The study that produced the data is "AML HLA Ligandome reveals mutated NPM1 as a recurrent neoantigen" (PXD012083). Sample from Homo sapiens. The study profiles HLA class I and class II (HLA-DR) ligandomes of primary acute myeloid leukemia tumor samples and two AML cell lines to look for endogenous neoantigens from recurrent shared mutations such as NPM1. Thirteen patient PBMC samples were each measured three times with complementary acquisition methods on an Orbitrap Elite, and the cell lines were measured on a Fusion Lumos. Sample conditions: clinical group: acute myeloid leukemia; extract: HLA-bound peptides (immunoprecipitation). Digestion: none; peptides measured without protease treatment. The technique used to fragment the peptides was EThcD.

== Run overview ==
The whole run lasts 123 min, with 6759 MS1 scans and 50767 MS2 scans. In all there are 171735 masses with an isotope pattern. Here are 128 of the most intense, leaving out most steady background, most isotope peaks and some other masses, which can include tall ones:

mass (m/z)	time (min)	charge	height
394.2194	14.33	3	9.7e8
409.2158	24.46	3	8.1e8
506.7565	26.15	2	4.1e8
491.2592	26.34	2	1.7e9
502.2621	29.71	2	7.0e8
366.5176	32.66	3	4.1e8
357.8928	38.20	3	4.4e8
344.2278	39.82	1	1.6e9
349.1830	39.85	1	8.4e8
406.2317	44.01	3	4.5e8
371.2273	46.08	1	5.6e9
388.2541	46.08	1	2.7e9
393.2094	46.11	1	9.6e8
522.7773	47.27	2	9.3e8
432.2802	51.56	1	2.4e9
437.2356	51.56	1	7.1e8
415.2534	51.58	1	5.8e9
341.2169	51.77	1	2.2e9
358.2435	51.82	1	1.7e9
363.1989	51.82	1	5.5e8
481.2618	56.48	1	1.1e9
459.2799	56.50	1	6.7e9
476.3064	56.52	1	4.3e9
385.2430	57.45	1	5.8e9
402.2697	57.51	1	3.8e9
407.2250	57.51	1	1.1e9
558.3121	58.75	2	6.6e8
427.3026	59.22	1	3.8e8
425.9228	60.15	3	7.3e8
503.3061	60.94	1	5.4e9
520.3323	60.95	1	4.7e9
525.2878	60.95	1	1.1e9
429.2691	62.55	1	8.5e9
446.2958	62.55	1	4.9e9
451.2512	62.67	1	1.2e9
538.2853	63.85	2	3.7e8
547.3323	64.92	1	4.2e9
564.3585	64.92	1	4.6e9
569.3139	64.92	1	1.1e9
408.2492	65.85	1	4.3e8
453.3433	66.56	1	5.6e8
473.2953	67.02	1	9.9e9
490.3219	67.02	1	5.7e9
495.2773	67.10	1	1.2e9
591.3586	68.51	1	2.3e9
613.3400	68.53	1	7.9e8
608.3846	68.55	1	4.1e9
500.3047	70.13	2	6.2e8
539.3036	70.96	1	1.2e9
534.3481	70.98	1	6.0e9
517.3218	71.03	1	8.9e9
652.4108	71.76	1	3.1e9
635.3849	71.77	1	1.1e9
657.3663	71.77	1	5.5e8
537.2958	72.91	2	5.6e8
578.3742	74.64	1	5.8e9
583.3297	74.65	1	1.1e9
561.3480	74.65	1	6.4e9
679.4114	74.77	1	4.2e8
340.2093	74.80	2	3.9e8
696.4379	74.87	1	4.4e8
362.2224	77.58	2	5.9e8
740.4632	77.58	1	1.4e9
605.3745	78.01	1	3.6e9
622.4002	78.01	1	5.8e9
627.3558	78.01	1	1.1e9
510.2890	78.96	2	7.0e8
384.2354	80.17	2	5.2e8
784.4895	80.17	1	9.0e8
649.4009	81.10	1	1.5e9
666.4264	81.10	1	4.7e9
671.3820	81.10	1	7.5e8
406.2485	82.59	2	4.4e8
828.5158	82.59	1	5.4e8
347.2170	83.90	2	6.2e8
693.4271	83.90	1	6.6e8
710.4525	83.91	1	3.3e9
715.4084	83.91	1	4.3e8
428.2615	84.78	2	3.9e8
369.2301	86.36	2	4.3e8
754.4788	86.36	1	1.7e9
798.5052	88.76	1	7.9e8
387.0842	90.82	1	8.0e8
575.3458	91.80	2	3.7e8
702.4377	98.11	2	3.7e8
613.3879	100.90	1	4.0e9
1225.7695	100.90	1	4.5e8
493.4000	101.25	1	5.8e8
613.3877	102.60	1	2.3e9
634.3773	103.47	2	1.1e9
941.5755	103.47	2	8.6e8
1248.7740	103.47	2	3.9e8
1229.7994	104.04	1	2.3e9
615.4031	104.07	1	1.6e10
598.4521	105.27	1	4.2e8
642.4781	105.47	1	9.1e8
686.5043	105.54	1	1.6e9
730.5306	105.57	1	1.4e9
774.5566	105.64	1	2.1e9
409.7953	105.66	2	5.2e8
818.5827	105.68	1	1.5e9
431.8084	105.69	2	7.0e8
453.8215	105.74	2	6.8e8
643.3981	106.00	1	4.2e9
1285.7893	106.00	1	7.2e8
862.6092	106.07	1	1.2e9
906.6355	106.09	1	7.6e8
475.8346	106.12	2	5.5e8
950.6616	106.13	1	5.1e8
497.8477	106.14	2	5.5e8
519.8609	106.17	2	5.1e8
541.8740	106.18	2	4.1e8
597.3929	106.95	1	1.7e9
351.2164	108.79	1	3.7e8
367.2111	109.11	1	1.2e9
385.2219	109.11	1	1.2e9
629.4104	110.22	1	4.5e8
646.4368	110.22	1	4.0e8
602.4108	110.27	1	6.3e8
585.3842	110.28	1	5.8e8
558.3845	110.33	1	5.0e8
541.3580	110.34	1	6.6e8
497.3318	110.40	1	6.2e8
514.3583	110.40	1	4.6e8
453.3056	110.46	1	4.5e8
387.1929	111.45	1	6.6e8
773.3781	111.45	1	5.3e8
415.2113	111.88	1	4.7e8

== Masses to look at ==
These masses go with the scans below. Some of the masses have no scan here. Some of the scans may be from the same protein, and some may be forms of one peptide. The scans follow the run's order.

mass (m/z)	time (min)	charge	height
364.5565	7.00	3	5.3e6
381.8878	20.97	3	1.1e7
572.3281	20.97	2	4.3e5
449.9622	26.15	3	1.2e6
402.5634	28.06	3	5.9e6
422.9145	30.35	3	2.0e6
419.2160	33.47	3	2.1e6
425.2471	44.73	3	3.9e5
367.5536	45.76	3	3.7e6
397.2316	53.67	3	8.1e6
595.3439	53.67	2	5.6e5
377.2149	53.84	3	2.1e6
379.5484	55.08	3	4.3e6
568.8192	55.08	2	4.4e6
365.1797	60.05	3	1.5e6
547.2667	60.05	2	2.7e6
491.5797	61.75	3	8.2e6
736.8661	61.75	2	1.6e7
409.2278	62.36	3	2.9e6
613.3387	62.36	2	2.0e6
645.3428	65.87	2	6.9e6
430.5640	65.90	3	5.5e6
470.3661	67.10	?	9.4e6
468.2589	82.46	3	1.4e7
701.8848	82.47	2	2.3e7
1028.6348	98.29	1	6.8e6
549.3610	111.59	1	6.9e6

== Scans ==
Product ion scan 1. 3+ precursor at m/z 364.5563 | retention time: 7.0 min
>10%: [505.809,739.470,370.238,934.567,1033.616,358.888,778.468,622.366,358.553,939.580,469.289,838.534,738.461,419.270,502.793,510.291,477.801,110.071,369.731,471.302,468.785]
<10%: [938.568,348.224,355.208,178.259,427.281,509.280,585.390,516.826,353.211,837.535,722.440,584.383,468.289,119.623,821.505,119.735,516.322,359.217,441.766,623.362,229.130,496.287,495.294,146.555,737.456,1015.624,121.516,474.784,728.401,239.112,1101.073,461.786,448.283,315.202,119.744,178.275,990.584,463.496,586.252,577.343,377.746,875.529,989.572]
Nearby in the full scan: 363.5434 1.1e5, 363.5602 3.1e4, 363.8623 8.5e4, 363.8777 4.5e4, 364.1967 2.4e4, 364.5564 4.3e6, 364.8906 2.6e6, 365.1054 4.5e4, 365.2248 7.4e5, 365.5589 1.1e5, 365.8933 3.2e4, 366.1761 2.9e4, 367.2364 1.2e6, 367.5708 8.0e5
Labelled peaks: [(377.75, "y6++"), (427.28, "y7++"), (477.80, "y8++"), (315.20, "z2+"), (471.30, "z3+"), (584.38, "z4+"), (738.46, "z6+"), (369.73, "z6++"), (837.54, "z7+"), (419.27, "z7++"), (938.57, "z8+"), (239.11, "b2+"), (355.21, "c3+"), (509.28, "c5+"), (622.37, "c6+"), (778.47, "c7+"), (934.57, "c8+"), (737.46, "y6-NH3+"), (469.29, "y8-NH3++"), (585.39, "z4+H+"), (739.47, "z6+H+"), (838.53, "z7+H+"), (939.58, "z8+H+"), (358.55, "precursor-H2O+++"), (358.89, "precursor-NH3+++"), (110.07, "imm H")]
Suggested sequence: HTVGPIRRR
Est. probability: 99%

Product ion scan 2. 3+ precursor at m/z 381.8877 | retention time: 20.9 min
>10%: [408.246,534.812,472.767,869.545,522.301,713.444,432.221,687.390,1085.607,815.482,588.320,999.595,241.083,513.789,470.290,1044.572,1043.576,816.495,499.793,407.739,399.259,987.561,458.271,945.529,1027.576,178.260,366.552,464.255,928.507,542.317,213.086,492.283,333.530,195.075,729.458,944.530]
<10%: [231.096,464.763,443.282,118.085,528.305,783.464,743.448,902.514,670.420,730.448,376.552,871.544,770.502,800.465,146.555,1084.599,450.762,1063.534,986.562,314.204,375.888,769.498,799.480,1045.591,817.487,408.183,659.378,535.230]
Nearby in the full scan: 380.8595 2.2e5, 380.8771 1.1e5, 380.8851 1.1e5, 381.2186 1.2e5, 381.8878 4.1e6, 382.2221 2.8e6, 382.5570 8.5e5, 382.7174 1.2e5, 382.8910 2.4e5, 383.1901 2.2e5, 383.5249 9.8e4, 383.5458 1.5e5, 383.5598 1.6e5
Labelled peaks: [(118.09, "y1+"), (729.46, "y6+"), (443.28, "y7++"), (458.27, "z4+"), (713.44, "z6+"), (869.55, "z7+"), (499.79, "z8++"), (464.26, "b7++"), (513.79, "b8++"), (432.22, "c3+"), (588.32, "c4+"), (687.39, "c5+"), (815.48, "c6+"), (408.25, "c6++"), (944.53, "c7+"), (472.77, "c7++"), (522.30, "c8++"), (999.60, "z8+H+"), (241.08, "b2-H2O+"), (231.10, "a2+"), (375.89, "precursor-H2O+++")]
Suggested sequence: EERRVKEVV
Est. probability: 99%

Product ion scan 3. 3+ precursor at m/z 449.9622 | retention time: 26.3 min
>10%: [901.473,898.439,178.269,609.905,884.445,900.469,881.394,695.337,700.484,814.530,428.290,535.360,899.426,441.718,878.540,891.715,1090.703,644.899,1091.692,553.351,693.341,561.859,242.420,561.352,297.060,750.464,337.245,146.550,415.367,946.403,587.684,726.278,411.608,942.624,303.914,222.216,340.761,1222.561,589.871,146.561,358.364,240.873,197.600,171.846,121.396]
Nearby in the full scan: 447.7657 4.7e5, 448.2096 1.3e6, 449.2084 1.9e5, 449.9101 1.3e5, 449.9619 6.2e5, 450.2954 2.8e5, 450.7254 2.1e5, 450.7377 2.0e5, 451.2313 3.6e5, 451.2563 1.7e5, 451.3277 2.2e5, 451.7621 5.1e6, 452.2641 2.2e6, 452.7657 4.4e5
Labelled peaks: [(561.35, "y9++"), (700.48, "z6+"), (814.53, "z7+"), (942.62, "z8+"), (553.35, "z9++"), (535.36, "c4+"), (750.46, "c6+"), (878.54, "c7+"), (1090.70, "c9+"), (609.91, "c10++"), (561.86, "y9++ isotope")]
Suggested sequence: LIYKNTKLVKK
Est. probability: 99%

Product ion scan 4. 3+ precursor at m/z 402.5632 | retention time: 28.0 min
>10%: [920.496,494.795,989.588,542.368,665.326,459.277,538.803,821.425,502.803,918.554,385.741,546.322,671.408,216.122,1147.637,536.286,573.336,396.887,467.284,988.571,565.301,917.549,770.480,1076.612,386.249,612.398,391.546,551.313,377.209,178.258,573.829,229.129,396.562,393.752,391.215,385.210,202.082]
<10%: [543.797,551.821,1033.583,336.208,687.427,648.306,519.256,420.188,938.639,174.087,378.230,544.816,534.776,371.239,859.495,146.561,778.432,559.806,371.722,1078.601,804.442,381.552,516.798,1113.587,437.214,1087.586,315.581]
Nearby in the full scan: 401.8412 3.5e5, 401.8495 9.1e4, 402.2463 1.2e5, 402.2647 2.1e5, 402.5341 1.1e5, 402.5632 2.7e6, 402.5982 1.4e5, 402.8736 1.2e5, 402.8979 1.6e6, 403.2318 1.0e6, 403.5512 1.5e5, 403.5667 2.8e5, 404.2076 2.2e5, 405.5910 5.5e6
Labelled peaks: [(687.43, "y5+"), (393.75, "y6++"), (467.28, "y7++"), (502.80, "y8++"), (546.32, "y9++"), (542.37, "z4+"), (671.41, "z5+"), (336.21, "z5++"), (770.48, "z6+"), (385.74, "z6++"), (917.55, "z7+"), (459.28, "z7++"), (988.57, "z8+"), (494.80, "z8++"), (202.08, "b2+"), (420.19, "b4+"), (519.26, "b5+"), (648.31, "b6+"), (437.21, "c4+"), (536.29, "c5+"), (665.33, "c6+"), (821.43, "c7+"), (920.50, "c8+"), (538.80, "c9++"), (918.55, "z7+H+"), (989.59, "z8+H+"), (174.09, "a2+"), (396.56, "precursor-H2O+++"), (396.89, "precursor-NH3+++")]
Suggested sequence: NSAFVERVRK
Est. probability: 99%

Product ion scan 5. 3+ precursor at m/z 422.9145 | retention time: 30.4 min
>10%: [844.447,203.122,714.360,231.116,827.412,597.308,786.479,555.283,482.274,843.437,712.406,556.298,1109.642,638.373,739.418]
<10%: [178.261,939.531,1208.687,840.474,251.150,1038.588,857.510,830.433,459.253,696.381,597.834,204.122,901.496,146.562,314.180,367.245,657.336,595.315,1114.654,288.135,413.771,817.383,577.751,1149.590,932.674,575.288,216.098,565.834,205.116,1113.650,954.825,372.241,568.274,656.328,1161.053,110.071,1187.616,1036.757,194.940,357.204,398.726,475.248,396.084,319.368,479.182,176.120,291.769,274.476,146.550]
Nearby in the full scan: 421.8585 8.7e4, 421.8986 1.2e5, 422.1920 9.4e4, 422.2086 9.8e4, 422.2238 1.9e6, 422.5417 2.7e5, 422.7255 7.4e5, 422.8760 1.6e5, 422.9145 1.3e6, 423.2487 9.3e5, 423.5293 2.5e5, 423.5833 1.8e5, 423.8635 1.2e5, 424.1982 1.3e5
Labelled peaks: [(786.48, "z7+"), (901.50, "z8+"), (1113.65, "z10+"), (251.15, "b2+"), (367.25, "c3+"), (482.27, "c4+"), (638.37, "c5+"), (739.42, "c6+"), (840.47, "c7+"), (939.53, "c8+"), (1109.64, "c10+"), (1114.65, "z10+H+"), (110.07, "imm H")]
Suggested sequence: HLVDRTTVVAR
Est. probability: 99%

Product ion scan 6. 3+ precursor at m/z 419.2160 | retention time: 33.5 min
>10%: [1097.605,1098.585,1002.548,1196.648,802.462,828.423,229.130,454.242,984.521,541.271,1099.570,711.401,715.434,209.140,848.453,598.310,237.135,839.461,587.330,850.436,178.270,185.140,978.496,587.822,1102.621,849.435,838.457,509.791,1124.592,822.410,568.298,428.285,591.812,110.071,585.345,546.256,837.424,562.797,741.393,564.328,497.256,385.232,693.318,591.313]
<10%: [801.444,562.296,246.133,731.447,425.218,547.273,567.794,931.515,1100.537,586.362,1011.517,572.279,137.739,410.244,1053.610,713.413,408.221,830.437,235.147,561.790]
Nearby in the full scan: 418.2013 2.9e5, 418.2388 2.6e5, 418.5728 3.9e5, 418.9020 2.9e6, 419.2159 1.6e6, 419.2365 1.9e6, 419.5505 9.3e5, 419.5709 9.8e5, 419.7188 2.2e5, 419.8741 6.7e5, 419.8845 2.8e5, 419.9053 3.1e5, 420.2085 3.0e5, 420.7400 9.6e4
Labelled peaks: [(425.22, "y3+"), (497.26, "y7++"), (246.13, "z2+"), (546.26, "z4+"), (693.32, "z5+"), (849.44, "z6+"), (541.27, "b8++"), (408.22, "c3+"), (564.33, "c4+"), (711.40, "c5+"), (848.45, "c6+"), (1011.52, "c7+"), (850.44, "z6+H+"), (978.50, "z7+H+"), (235.15, "a2+"), (110.07, "imm H")]
Suggested sequence: YVQRFHYSR
Est. probability: 99%

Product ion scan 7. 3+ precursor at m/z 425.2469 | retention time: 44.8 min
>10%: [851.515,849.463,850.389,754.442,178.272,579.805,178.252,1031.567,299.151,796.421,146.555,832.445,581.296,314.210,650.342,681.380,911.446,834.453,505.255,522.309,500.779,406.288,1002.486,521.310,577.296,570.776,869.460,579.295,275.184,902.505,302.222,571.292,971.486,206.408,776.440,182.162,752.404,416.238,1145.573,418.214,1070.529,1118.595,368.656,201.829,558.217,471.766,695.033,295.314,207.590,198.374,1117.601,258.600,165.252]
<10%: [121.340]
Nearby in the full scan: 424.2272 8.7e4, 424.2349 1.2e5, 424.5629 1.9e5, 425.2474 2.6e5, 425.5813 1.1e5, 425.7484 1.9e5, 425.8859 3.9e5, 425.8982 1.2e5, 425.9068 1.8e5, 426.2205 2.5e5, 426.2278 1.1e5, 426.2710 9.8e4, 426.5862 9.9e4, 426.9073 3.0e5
Labelled peaks: [(754.44, "z6+"), (869.46, "z7+"), (406.29, "c3+"), (521.31, "c4+"), (902.51, "c7+"), (1031.57, "c8+")]
Suggested sequence: KLFDRPQELK
Est. probability: 25%

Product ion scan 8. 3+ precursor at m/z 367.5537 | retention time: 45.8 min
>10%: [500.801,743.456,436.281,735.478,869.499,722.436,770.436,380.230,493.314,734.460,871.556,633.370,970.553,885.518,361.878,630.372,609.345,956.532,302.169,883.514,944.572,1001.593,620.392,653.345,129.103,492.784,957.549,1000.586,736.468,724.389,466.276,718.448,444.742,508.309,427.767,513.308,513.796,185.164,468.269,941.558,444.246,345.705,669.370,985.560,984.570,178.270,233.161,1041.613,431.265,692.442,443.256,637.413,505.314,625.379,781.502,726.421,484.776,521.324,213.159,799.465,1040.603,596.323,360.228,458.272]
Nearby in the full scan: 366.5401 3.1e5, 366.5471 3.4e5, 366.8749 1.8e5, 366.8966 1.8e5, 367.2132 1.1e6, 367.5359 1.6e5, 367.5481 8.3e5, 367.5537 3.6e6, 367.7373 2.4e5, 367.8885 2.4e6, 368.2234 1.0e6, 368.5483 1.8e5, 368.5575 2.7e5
Labelled peaks: [(885.52, "y7+"), (609.35, "z5+"), (722.44, "z6+"), (869.50, "z7+"), (956.53, "z8+"), (726.42, "b6+"), (427.77, "b7++"), (233.16, "c2+"), (380.23, "c3+"), (493.31, "c4+"), (630.37, "c5+"), (743.46, "c6+"), (871.56, "c7+"), (436.28, "c7++"), (1000.59, "c8+"), (500.80, "c8++"), (458.27, "b4-H2O+"), (596.32, "b5-NH3+"), (361.88, "precursor-NH3+++")]
Suggested sequence: KSFIHIKEV
Est. probability: 99%

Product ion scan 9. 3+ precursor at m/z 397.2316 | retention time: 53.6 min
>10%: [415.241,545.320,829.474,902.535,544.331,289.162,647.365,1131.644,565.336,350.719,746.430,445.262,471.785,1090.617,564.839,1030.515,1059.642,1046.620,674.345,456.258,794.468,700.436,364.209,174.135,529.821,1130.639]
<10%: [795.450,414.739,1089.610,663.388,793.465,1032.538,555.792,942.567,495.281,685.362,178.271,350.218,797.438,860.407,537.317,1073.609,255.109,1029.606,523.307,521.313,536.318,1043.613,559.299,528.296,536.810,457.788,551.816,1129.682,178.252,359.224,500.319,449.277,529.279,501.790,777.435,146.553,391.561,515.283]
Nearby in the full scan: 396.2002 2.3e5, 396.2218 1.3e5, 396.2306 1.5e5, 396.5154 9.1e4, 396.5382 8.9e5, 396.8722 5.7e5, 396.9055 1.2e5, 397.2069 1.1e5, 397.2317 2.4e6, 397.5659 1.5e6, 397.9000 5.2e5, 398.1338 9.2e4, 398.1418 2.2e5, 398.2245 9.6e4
Labelled peaks: [(663.39, "y5+"), (647.37, "z5+"), (746.43, "z6+"), (902.54, "z7+"), (529.82, "z8++"), (536.81, "b8++"), (289.16, "c2+"), (445.26, "c3+"), (544.33, "c4+"), (700.44, "c5+"), (350.72, "c5++"), (829.47, "c6+"), (415.24, "c6++"), (942.57, "c7+"), (471.79, "c7++"), (1089.61, "c8+"), (545.32, "c8++"), (1059.64, "z8+H+"), (255.11, "b2-NH3+"), (528.30, "b8-NH3++"), (391.56, "precursor-NH3+++")]
Suggested sequence: DRRVRELFV
Est. probability: 99%

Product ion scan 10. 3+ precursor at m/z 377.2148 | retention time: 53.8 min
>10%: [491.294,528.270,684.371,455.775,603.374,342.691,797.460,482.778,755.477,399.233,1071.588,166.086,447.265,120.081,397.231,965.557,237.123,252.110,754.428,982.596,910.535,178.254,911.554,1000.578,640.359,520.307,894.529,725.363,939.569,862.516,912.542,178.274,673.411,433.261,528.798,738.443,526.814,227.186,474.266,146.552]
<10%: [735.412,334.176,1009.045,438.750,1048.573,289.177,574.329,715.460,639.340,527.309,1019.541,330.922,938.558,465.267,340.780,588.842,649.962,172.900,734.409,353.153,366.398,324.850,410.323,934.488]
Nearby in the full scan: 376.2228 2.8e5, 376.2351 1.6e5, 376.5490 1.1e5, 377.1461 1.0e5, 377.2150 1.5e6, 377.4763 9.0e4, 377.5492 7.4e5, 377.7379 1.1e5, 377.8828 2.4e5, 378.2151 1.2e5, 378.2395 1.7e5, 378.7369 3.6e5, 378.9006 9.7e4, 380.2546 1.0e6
Labelled peaks: [(166.09, "y1+"), (237.12, "y2+"), (447.27, "z4+"), (603.37, "z5+"), (734.41, "z6+"), (862.52, "z7+"), (252.11, "b2+"), (334.18, "b5++"), (482.78, "b8++"), (397.23, "c3+"), (528.27, "c4+"), (684.37, "c5+"), (342.69, "c5++"), (797.46, "c6+"), (399.23, "c6++"), (910.54, "c7+"), (455.78, "c7++"), (491.29, "c8++"), (1000.58, "z8+H+"), (438.75, "b7-NH3++"), (474.27, "b8-NH3++"), (120.08, "imm F")]
Suggested sequence: NHKMRIIAF
Est. probability: 99%

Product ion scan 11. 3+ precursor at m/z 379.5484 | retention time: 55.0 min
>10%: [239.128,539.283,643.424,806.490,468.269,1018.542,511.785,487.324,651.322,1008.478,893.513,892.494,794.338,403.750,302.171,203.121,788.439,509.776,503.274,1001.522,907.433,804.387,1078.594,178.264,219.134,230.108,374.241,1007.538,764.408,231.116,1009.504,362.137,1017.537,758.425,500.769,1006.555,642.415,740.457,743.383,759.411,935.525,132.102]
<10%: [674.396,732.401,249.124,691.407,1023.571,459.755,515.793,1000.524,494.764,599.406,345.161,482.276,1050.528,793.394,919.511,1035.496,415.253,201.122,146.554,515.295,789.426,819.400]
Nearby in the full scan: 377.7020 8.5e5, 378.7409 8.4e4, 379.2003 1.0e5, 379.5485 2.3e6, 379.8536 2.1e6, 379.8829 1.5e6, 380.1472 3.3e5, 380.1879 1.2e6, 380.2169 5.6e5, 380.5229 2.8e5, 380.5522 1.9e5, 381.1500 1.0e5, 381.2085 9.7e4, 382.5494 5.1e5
Labelled peaks: [(132.10, "y1+"), (219.13, "y2+"), (651.32, "z5+"), (764.41, "z6+"), (892.49, "z7+"), (1007.54, "z8+"), (459.76, "b7++"), (503.27, "b8++"), (374.24, "c3+"), (487.32, "c4+"), (643.42, "c5+"), (806.49, "c6+"), (403.75, "c6++"), (935.53, "c7+"), (468.27, "c7++"), (511.79, "c8++"), (893.51, "z7+H+"), (494.76, "b8-NH3++"), (642.42, "c5-H+"), (201.12, "a2+")]
Suggested sequence: LDKIRYESL
Est. probability: 99%

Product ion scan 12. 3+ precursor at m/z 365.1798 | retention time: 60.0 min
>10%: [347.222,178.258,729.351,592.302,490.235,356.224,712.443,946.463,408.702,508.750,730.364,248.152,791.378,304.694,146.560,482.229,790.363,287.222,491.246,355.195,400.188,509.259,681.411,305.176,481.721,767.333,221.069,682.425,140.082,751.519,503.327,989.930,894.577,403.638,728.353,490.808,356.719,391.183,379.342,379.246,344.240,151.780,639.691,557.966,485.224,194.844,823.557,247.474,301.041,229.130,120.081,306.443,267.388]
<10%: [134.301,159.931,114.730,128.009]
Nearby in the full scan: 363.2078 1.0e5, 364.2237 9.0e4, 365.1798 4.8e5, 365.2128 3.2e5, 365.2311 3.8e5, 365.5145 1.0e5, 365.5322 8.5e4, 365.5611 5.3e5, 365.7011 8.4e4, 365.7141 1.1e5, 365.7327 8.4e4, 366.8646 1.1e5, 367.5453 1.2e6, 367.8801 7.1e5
Labelled peaks: [(790.36, "z6+"), (946.46, "z7+"), (400.19, "b6++"), (481.72, "b7++"), (305.18, "c2+"), (491.25, "c3+"), (592.30, "c4+"), (729.35, "c5+"), (408.70, "c6++"), (490.24, "c7++"), (791.38, "z6+H+"), (391.18, "b6-H2O++"), (728.35, "c5-H+")]
Suggested sequence: MRWTHSYL
Est. probability: 99%

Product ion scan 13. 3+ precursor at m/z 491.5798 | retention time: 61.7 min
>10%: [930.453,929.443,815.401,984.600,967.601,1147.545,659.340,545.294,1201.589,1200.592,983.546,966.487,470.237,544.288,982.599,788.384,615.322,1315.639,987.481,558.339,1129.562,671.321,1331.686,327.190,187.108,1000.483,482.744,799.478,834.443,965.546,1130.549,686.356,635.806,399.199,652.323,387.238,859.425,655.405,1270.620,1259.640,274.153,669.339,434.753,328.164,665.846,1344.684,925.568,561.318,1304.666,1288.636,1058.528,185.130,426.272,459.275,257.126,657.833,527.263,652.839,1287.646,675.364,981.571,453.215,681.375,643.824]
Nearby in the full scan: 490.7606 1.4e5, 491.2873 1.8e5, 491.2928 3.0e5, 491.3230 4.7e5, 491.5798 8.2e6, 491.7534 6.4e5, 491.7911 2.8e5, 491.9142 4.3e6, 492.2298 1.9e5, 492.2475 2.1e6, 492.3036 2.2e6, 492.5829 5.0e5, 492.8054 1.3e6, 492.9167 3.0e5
Labelled peaks: [(187.11, "y2+"), (561.32, "y5+"), (675.36, "y6+"), (327.19, "z3+"), (545.29, "z5+"), (659.34, "z6+"), (788.38, "z7+"), (859.43, "z8+"), (930.45, "z9+"), (987.48, "z10+"), (1058.53, "z11+"), (1129.56, "z12+"), (1200.59, "z13+"), (257.13, "b3+"), (328.16, "b4+"), (399.20, "b5+"), (470.24, "b6+"), (527.26, "b7+"), (669.34, "b9+"), (643.82, "b14++"), (274.15, "c3+"), (544.29, "c7+"), (615.32, "c8+"), (686.36, "c9+"), (815.40, "c10+"), (929.44, "c11+"), (1000.48, "c12+"), (1147.55, "c13+"), (652.32, "c14++"), (1315.64, "z14+H+"), (453.22, "b6-NH3+"), (1201.59, "z13+ isotope")]
Suggested sequence: AANAAAGAAENAFRAP
Est. probability: 99%

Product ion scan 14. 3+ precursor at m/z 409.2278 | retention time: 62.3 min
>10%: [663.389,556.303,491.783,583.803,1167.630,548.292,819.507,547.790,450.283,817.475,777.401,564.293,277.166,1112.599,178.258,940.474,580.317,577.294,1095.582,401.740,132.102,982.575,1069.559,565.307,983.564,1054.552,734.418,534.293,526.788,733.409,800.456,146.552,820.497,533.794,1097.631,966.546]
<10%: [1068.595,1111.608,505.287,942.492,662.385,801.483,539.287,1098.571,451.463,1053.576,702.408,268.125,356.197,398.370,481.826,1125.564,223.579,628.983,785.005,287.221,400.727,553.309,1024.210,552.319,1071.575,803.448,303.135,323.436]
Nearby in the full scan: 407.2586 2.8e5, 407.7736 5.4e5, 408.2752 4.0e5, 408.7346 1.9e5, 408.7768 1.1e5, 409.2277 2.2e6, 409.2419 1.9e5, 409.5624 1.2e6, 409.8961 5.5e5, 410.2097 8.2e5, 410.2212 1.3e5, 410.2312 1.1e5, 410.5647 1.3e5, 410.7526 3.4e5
Labelled peaks: [(132.10, "y1+"), (580.32, "y4+"), (1112.60, "y8+"), (564.29, "z4+"), (777.40, "z6+"), (940.47, "z7+"), (401.74, "b6++"), (547.79, "b8++"), (287.22, "c2+"), (450.28, "c3+"), (663.39, "c5+"), (819.51, "c6+"), (982.58, "c7+"), (491.78, "c7++"), (1111.61, "c8+"), (556.30, "c8++"), (548.29, "y8-NH3++"), (539.29, "b8-NH3++"), (662.39, "c5-H+")]
Suggested sequence: LRYNVRYEL
Est. probability: 99%

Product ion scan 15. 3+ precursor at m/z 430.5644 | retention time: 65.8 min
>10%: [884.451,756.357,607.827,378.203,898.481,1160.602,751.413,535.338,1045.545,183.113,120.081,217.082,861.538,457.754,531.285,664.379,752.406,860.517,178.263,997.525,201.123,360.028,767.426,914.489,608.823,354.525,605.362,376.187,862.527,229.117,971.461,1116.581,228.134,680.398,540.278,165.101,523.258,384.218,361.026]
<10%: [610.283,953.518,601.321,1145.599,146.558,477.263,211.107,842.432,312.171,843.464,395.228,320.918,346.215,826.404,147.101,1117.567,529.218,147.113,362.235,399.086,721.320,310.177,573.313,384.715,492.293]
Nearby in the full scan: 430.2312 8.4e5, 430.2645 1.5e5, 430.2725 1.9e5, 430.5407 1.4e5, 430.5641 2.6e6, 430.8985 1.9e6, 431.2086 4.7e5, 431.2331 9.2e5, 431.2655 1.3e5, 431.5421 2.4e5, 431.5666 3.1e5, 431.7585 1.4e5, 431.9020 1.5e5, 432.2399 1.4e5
Labelled peaks: [(147.11, "y1+"), (310.18, "y2+"), (680.40, "y5+"), (767.43, "y6+"), (384.22, "y6++"), (914.49, "y7+"), (457.75, "y7++"), (531.29, "y8++"), (354.53, "y8+++"), (535.34, "z4+"), (664.38, "z5+"), (751.41, "z6+"), (898.48, "z7+"), (1045.55, "z8+"), (229.12, "b2+"), (376.19, "b3+"), (523.26, "b4+"), (610.28, "b5+"), (540.28, "c4+"), (756.36, "c6+"), (884.45, "c7+"), (997.53, "c8+"), (1160.60, "c9+"), (211.11, "b2-H2O+"), (721.32, "b6-H2O+"), (201.12, "a2+"), (217.08, "internal SE"), (120.08, "imm F")]
Suggested sequence: EVFFSEKIYK
Est. probability: 99%

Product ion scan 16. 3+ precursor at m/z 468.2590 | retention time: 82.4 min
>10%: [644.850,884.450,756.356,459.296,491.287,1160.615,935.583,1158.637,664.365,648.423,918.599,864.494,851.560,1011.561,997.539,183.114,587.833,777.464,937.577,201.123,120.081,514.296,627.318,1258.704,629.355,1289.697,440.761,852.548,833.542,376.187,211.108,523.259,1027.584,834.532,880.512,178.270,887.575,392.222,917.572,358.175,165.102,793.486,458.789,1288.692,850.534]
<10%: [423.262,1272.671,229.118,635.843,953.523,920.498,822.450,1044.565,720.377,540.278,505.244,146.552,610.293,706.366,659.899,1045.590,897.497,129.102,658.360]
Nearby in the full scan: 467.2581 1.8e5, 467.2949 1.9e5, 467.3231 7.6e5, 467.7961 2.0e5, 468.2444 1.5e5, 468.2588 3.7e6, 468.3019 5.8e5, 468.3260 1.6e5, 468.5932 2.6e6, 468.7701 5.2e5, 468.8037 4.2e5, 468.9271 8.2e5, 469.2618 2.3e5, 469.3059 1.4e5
Compared with scan 15, this peptide measures about 113.08 Da heavier. Recurring here: scan 15's b3+, b4+, b5+, c4+, c6+, c7+, c8+ and c9+. Shifted by that mass, divided by the ion's charge: scan 15's y2+ to 423.26 (y3+ here), y5+ to 793.49 (y6+ here), y6+ to 880.51 (y7+ here), y6++ to 440.76 (y7++ here), y7+ to 1027.58 (y8+ here).
Labelled peaks: [(423.26, "y3+"), (793.49, "y6+"), (880.51, "y7+"), (440.76, "y7++"), (1027.58, "y8+"), (514.30, "y8++"), (587.83, "y9++"), (392.22, "y9+++"), (648.42, "z5+"), (777.46, "z6+"), (864.49, "z7+"), (1011.56, "z8+"), (1158.64, "z9+"), (629.36, "z10++"), (229.12, "b2+"), (376.19, "b3+"), (523.26, "b4+"), (610.29, "b5+"), (540.28, "c4+"), (627.32, "c5+"), (756.36, "c6+"), (884.45, "c7+"), (997.54, "c8+"), (1160.62, "c9+"), (1288.69, "c10+"), (644.85, "c10++"), (1258.70, "z10+H+"), (211.11, "b2-H2O+"), (358.18, "b3-H2O+"), (505.24, "b4-H2O+"), (201.12, "a2+"), (120.08, "imm F")]
Suggested sequence: EVFFSEKIYKL
Est. probability: 99%

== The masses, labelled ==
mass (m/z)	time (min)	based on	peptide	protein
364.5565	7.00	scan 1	HTVGPIRRR	FOXP1
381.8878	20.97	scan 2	EERRVKEVV	HSP90AB1 (or a close relative)
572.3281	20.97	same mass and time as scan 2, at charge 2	EERRVKEVV	HSP90AB1 (or a close relative)
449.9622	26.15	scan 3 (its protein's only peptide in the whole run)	LIYKNTKLVKK	KCNN2 (rests on one peptide)
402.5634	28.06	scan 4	NSAFVERVRK	HSP90AB1 (or a close relative)
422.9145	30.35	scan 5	HLVDRTTVVAR	DOCK2
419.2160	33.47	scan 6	YVQRFHYSR	DOCK2
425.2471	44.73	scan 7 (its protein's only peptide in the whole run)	KLFDRPQELK (only a guess)	DENND4C, if the peptide is right (rests on one peptide)
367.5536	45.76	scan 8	KSFIHIKEV	DOCK2
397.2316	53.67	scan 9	DRRVRELFV	GMPS
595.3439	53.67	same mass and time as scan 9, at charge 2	DRRVRELFV	GMPS
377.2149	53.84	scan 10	NHKMRIIAF	PSMD4
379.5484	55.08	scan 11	LDKIRYESL	HSP90AB1 (or a close relative)
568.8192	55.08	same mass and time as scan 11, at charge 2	LDKIRYESL	HSP90AB1 (or a close relative)
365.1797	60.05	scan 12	MRWTHSYL	HSPG2
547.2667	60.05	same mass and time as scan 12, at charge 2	MRWTHSYL	HSPG2
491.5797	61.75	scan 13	AANAAAGAAENAFRAP	SCAMP3
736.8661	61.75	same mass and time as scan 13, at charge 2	AANAAAGAAENAFRAP	SCAMP3
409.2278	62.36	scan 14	LRYNVRYEL	HSPG2
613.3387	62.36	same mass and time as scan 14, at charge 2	LRYNVRYEL	HSPG2
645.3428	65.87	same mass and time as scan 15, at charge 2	EVFFSEKIYK	PSMA4
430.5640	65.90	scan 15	EVFFSEKIYK	PSMA4
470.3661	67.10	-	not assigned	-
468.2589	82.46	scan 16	EVFFSEKIYKL	PSMA4
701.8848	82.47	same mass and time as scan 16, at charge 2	EVFFSEKIYKL	PSMA4
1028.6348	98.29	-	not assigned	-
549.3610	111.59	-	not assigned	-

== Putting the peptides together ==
- Scans 2, 4 and 11: 3 peptides of Heat shock protein HSP 90-beta (HSP90AB1, P08238). These scans cover residues 51-59, 194-202 and 496-505 of its 724 residues. Each could also come from a close relative.
- Scans 5, 6 and 8: 3 peptides of Dedicator of cytokinesis protein 2 (DOCK2, Q92608). These scans cover residues 61-69, 399-409 and 1438-1446 of its 1830 residues.
- Scans 12 and 14: 2 peptides of Basement membrane-specific heparan sulfate proteoglycan core protein (HSPG2, P98160). These scans cover residues 46-53 and 614-622 of its 4391 residues.
- Scans 15 and 16: 2 peptides of Proteasome subunit alpha type-4 (PSMA4, P25789). These scans cover residues 58-68 of its 261 residues.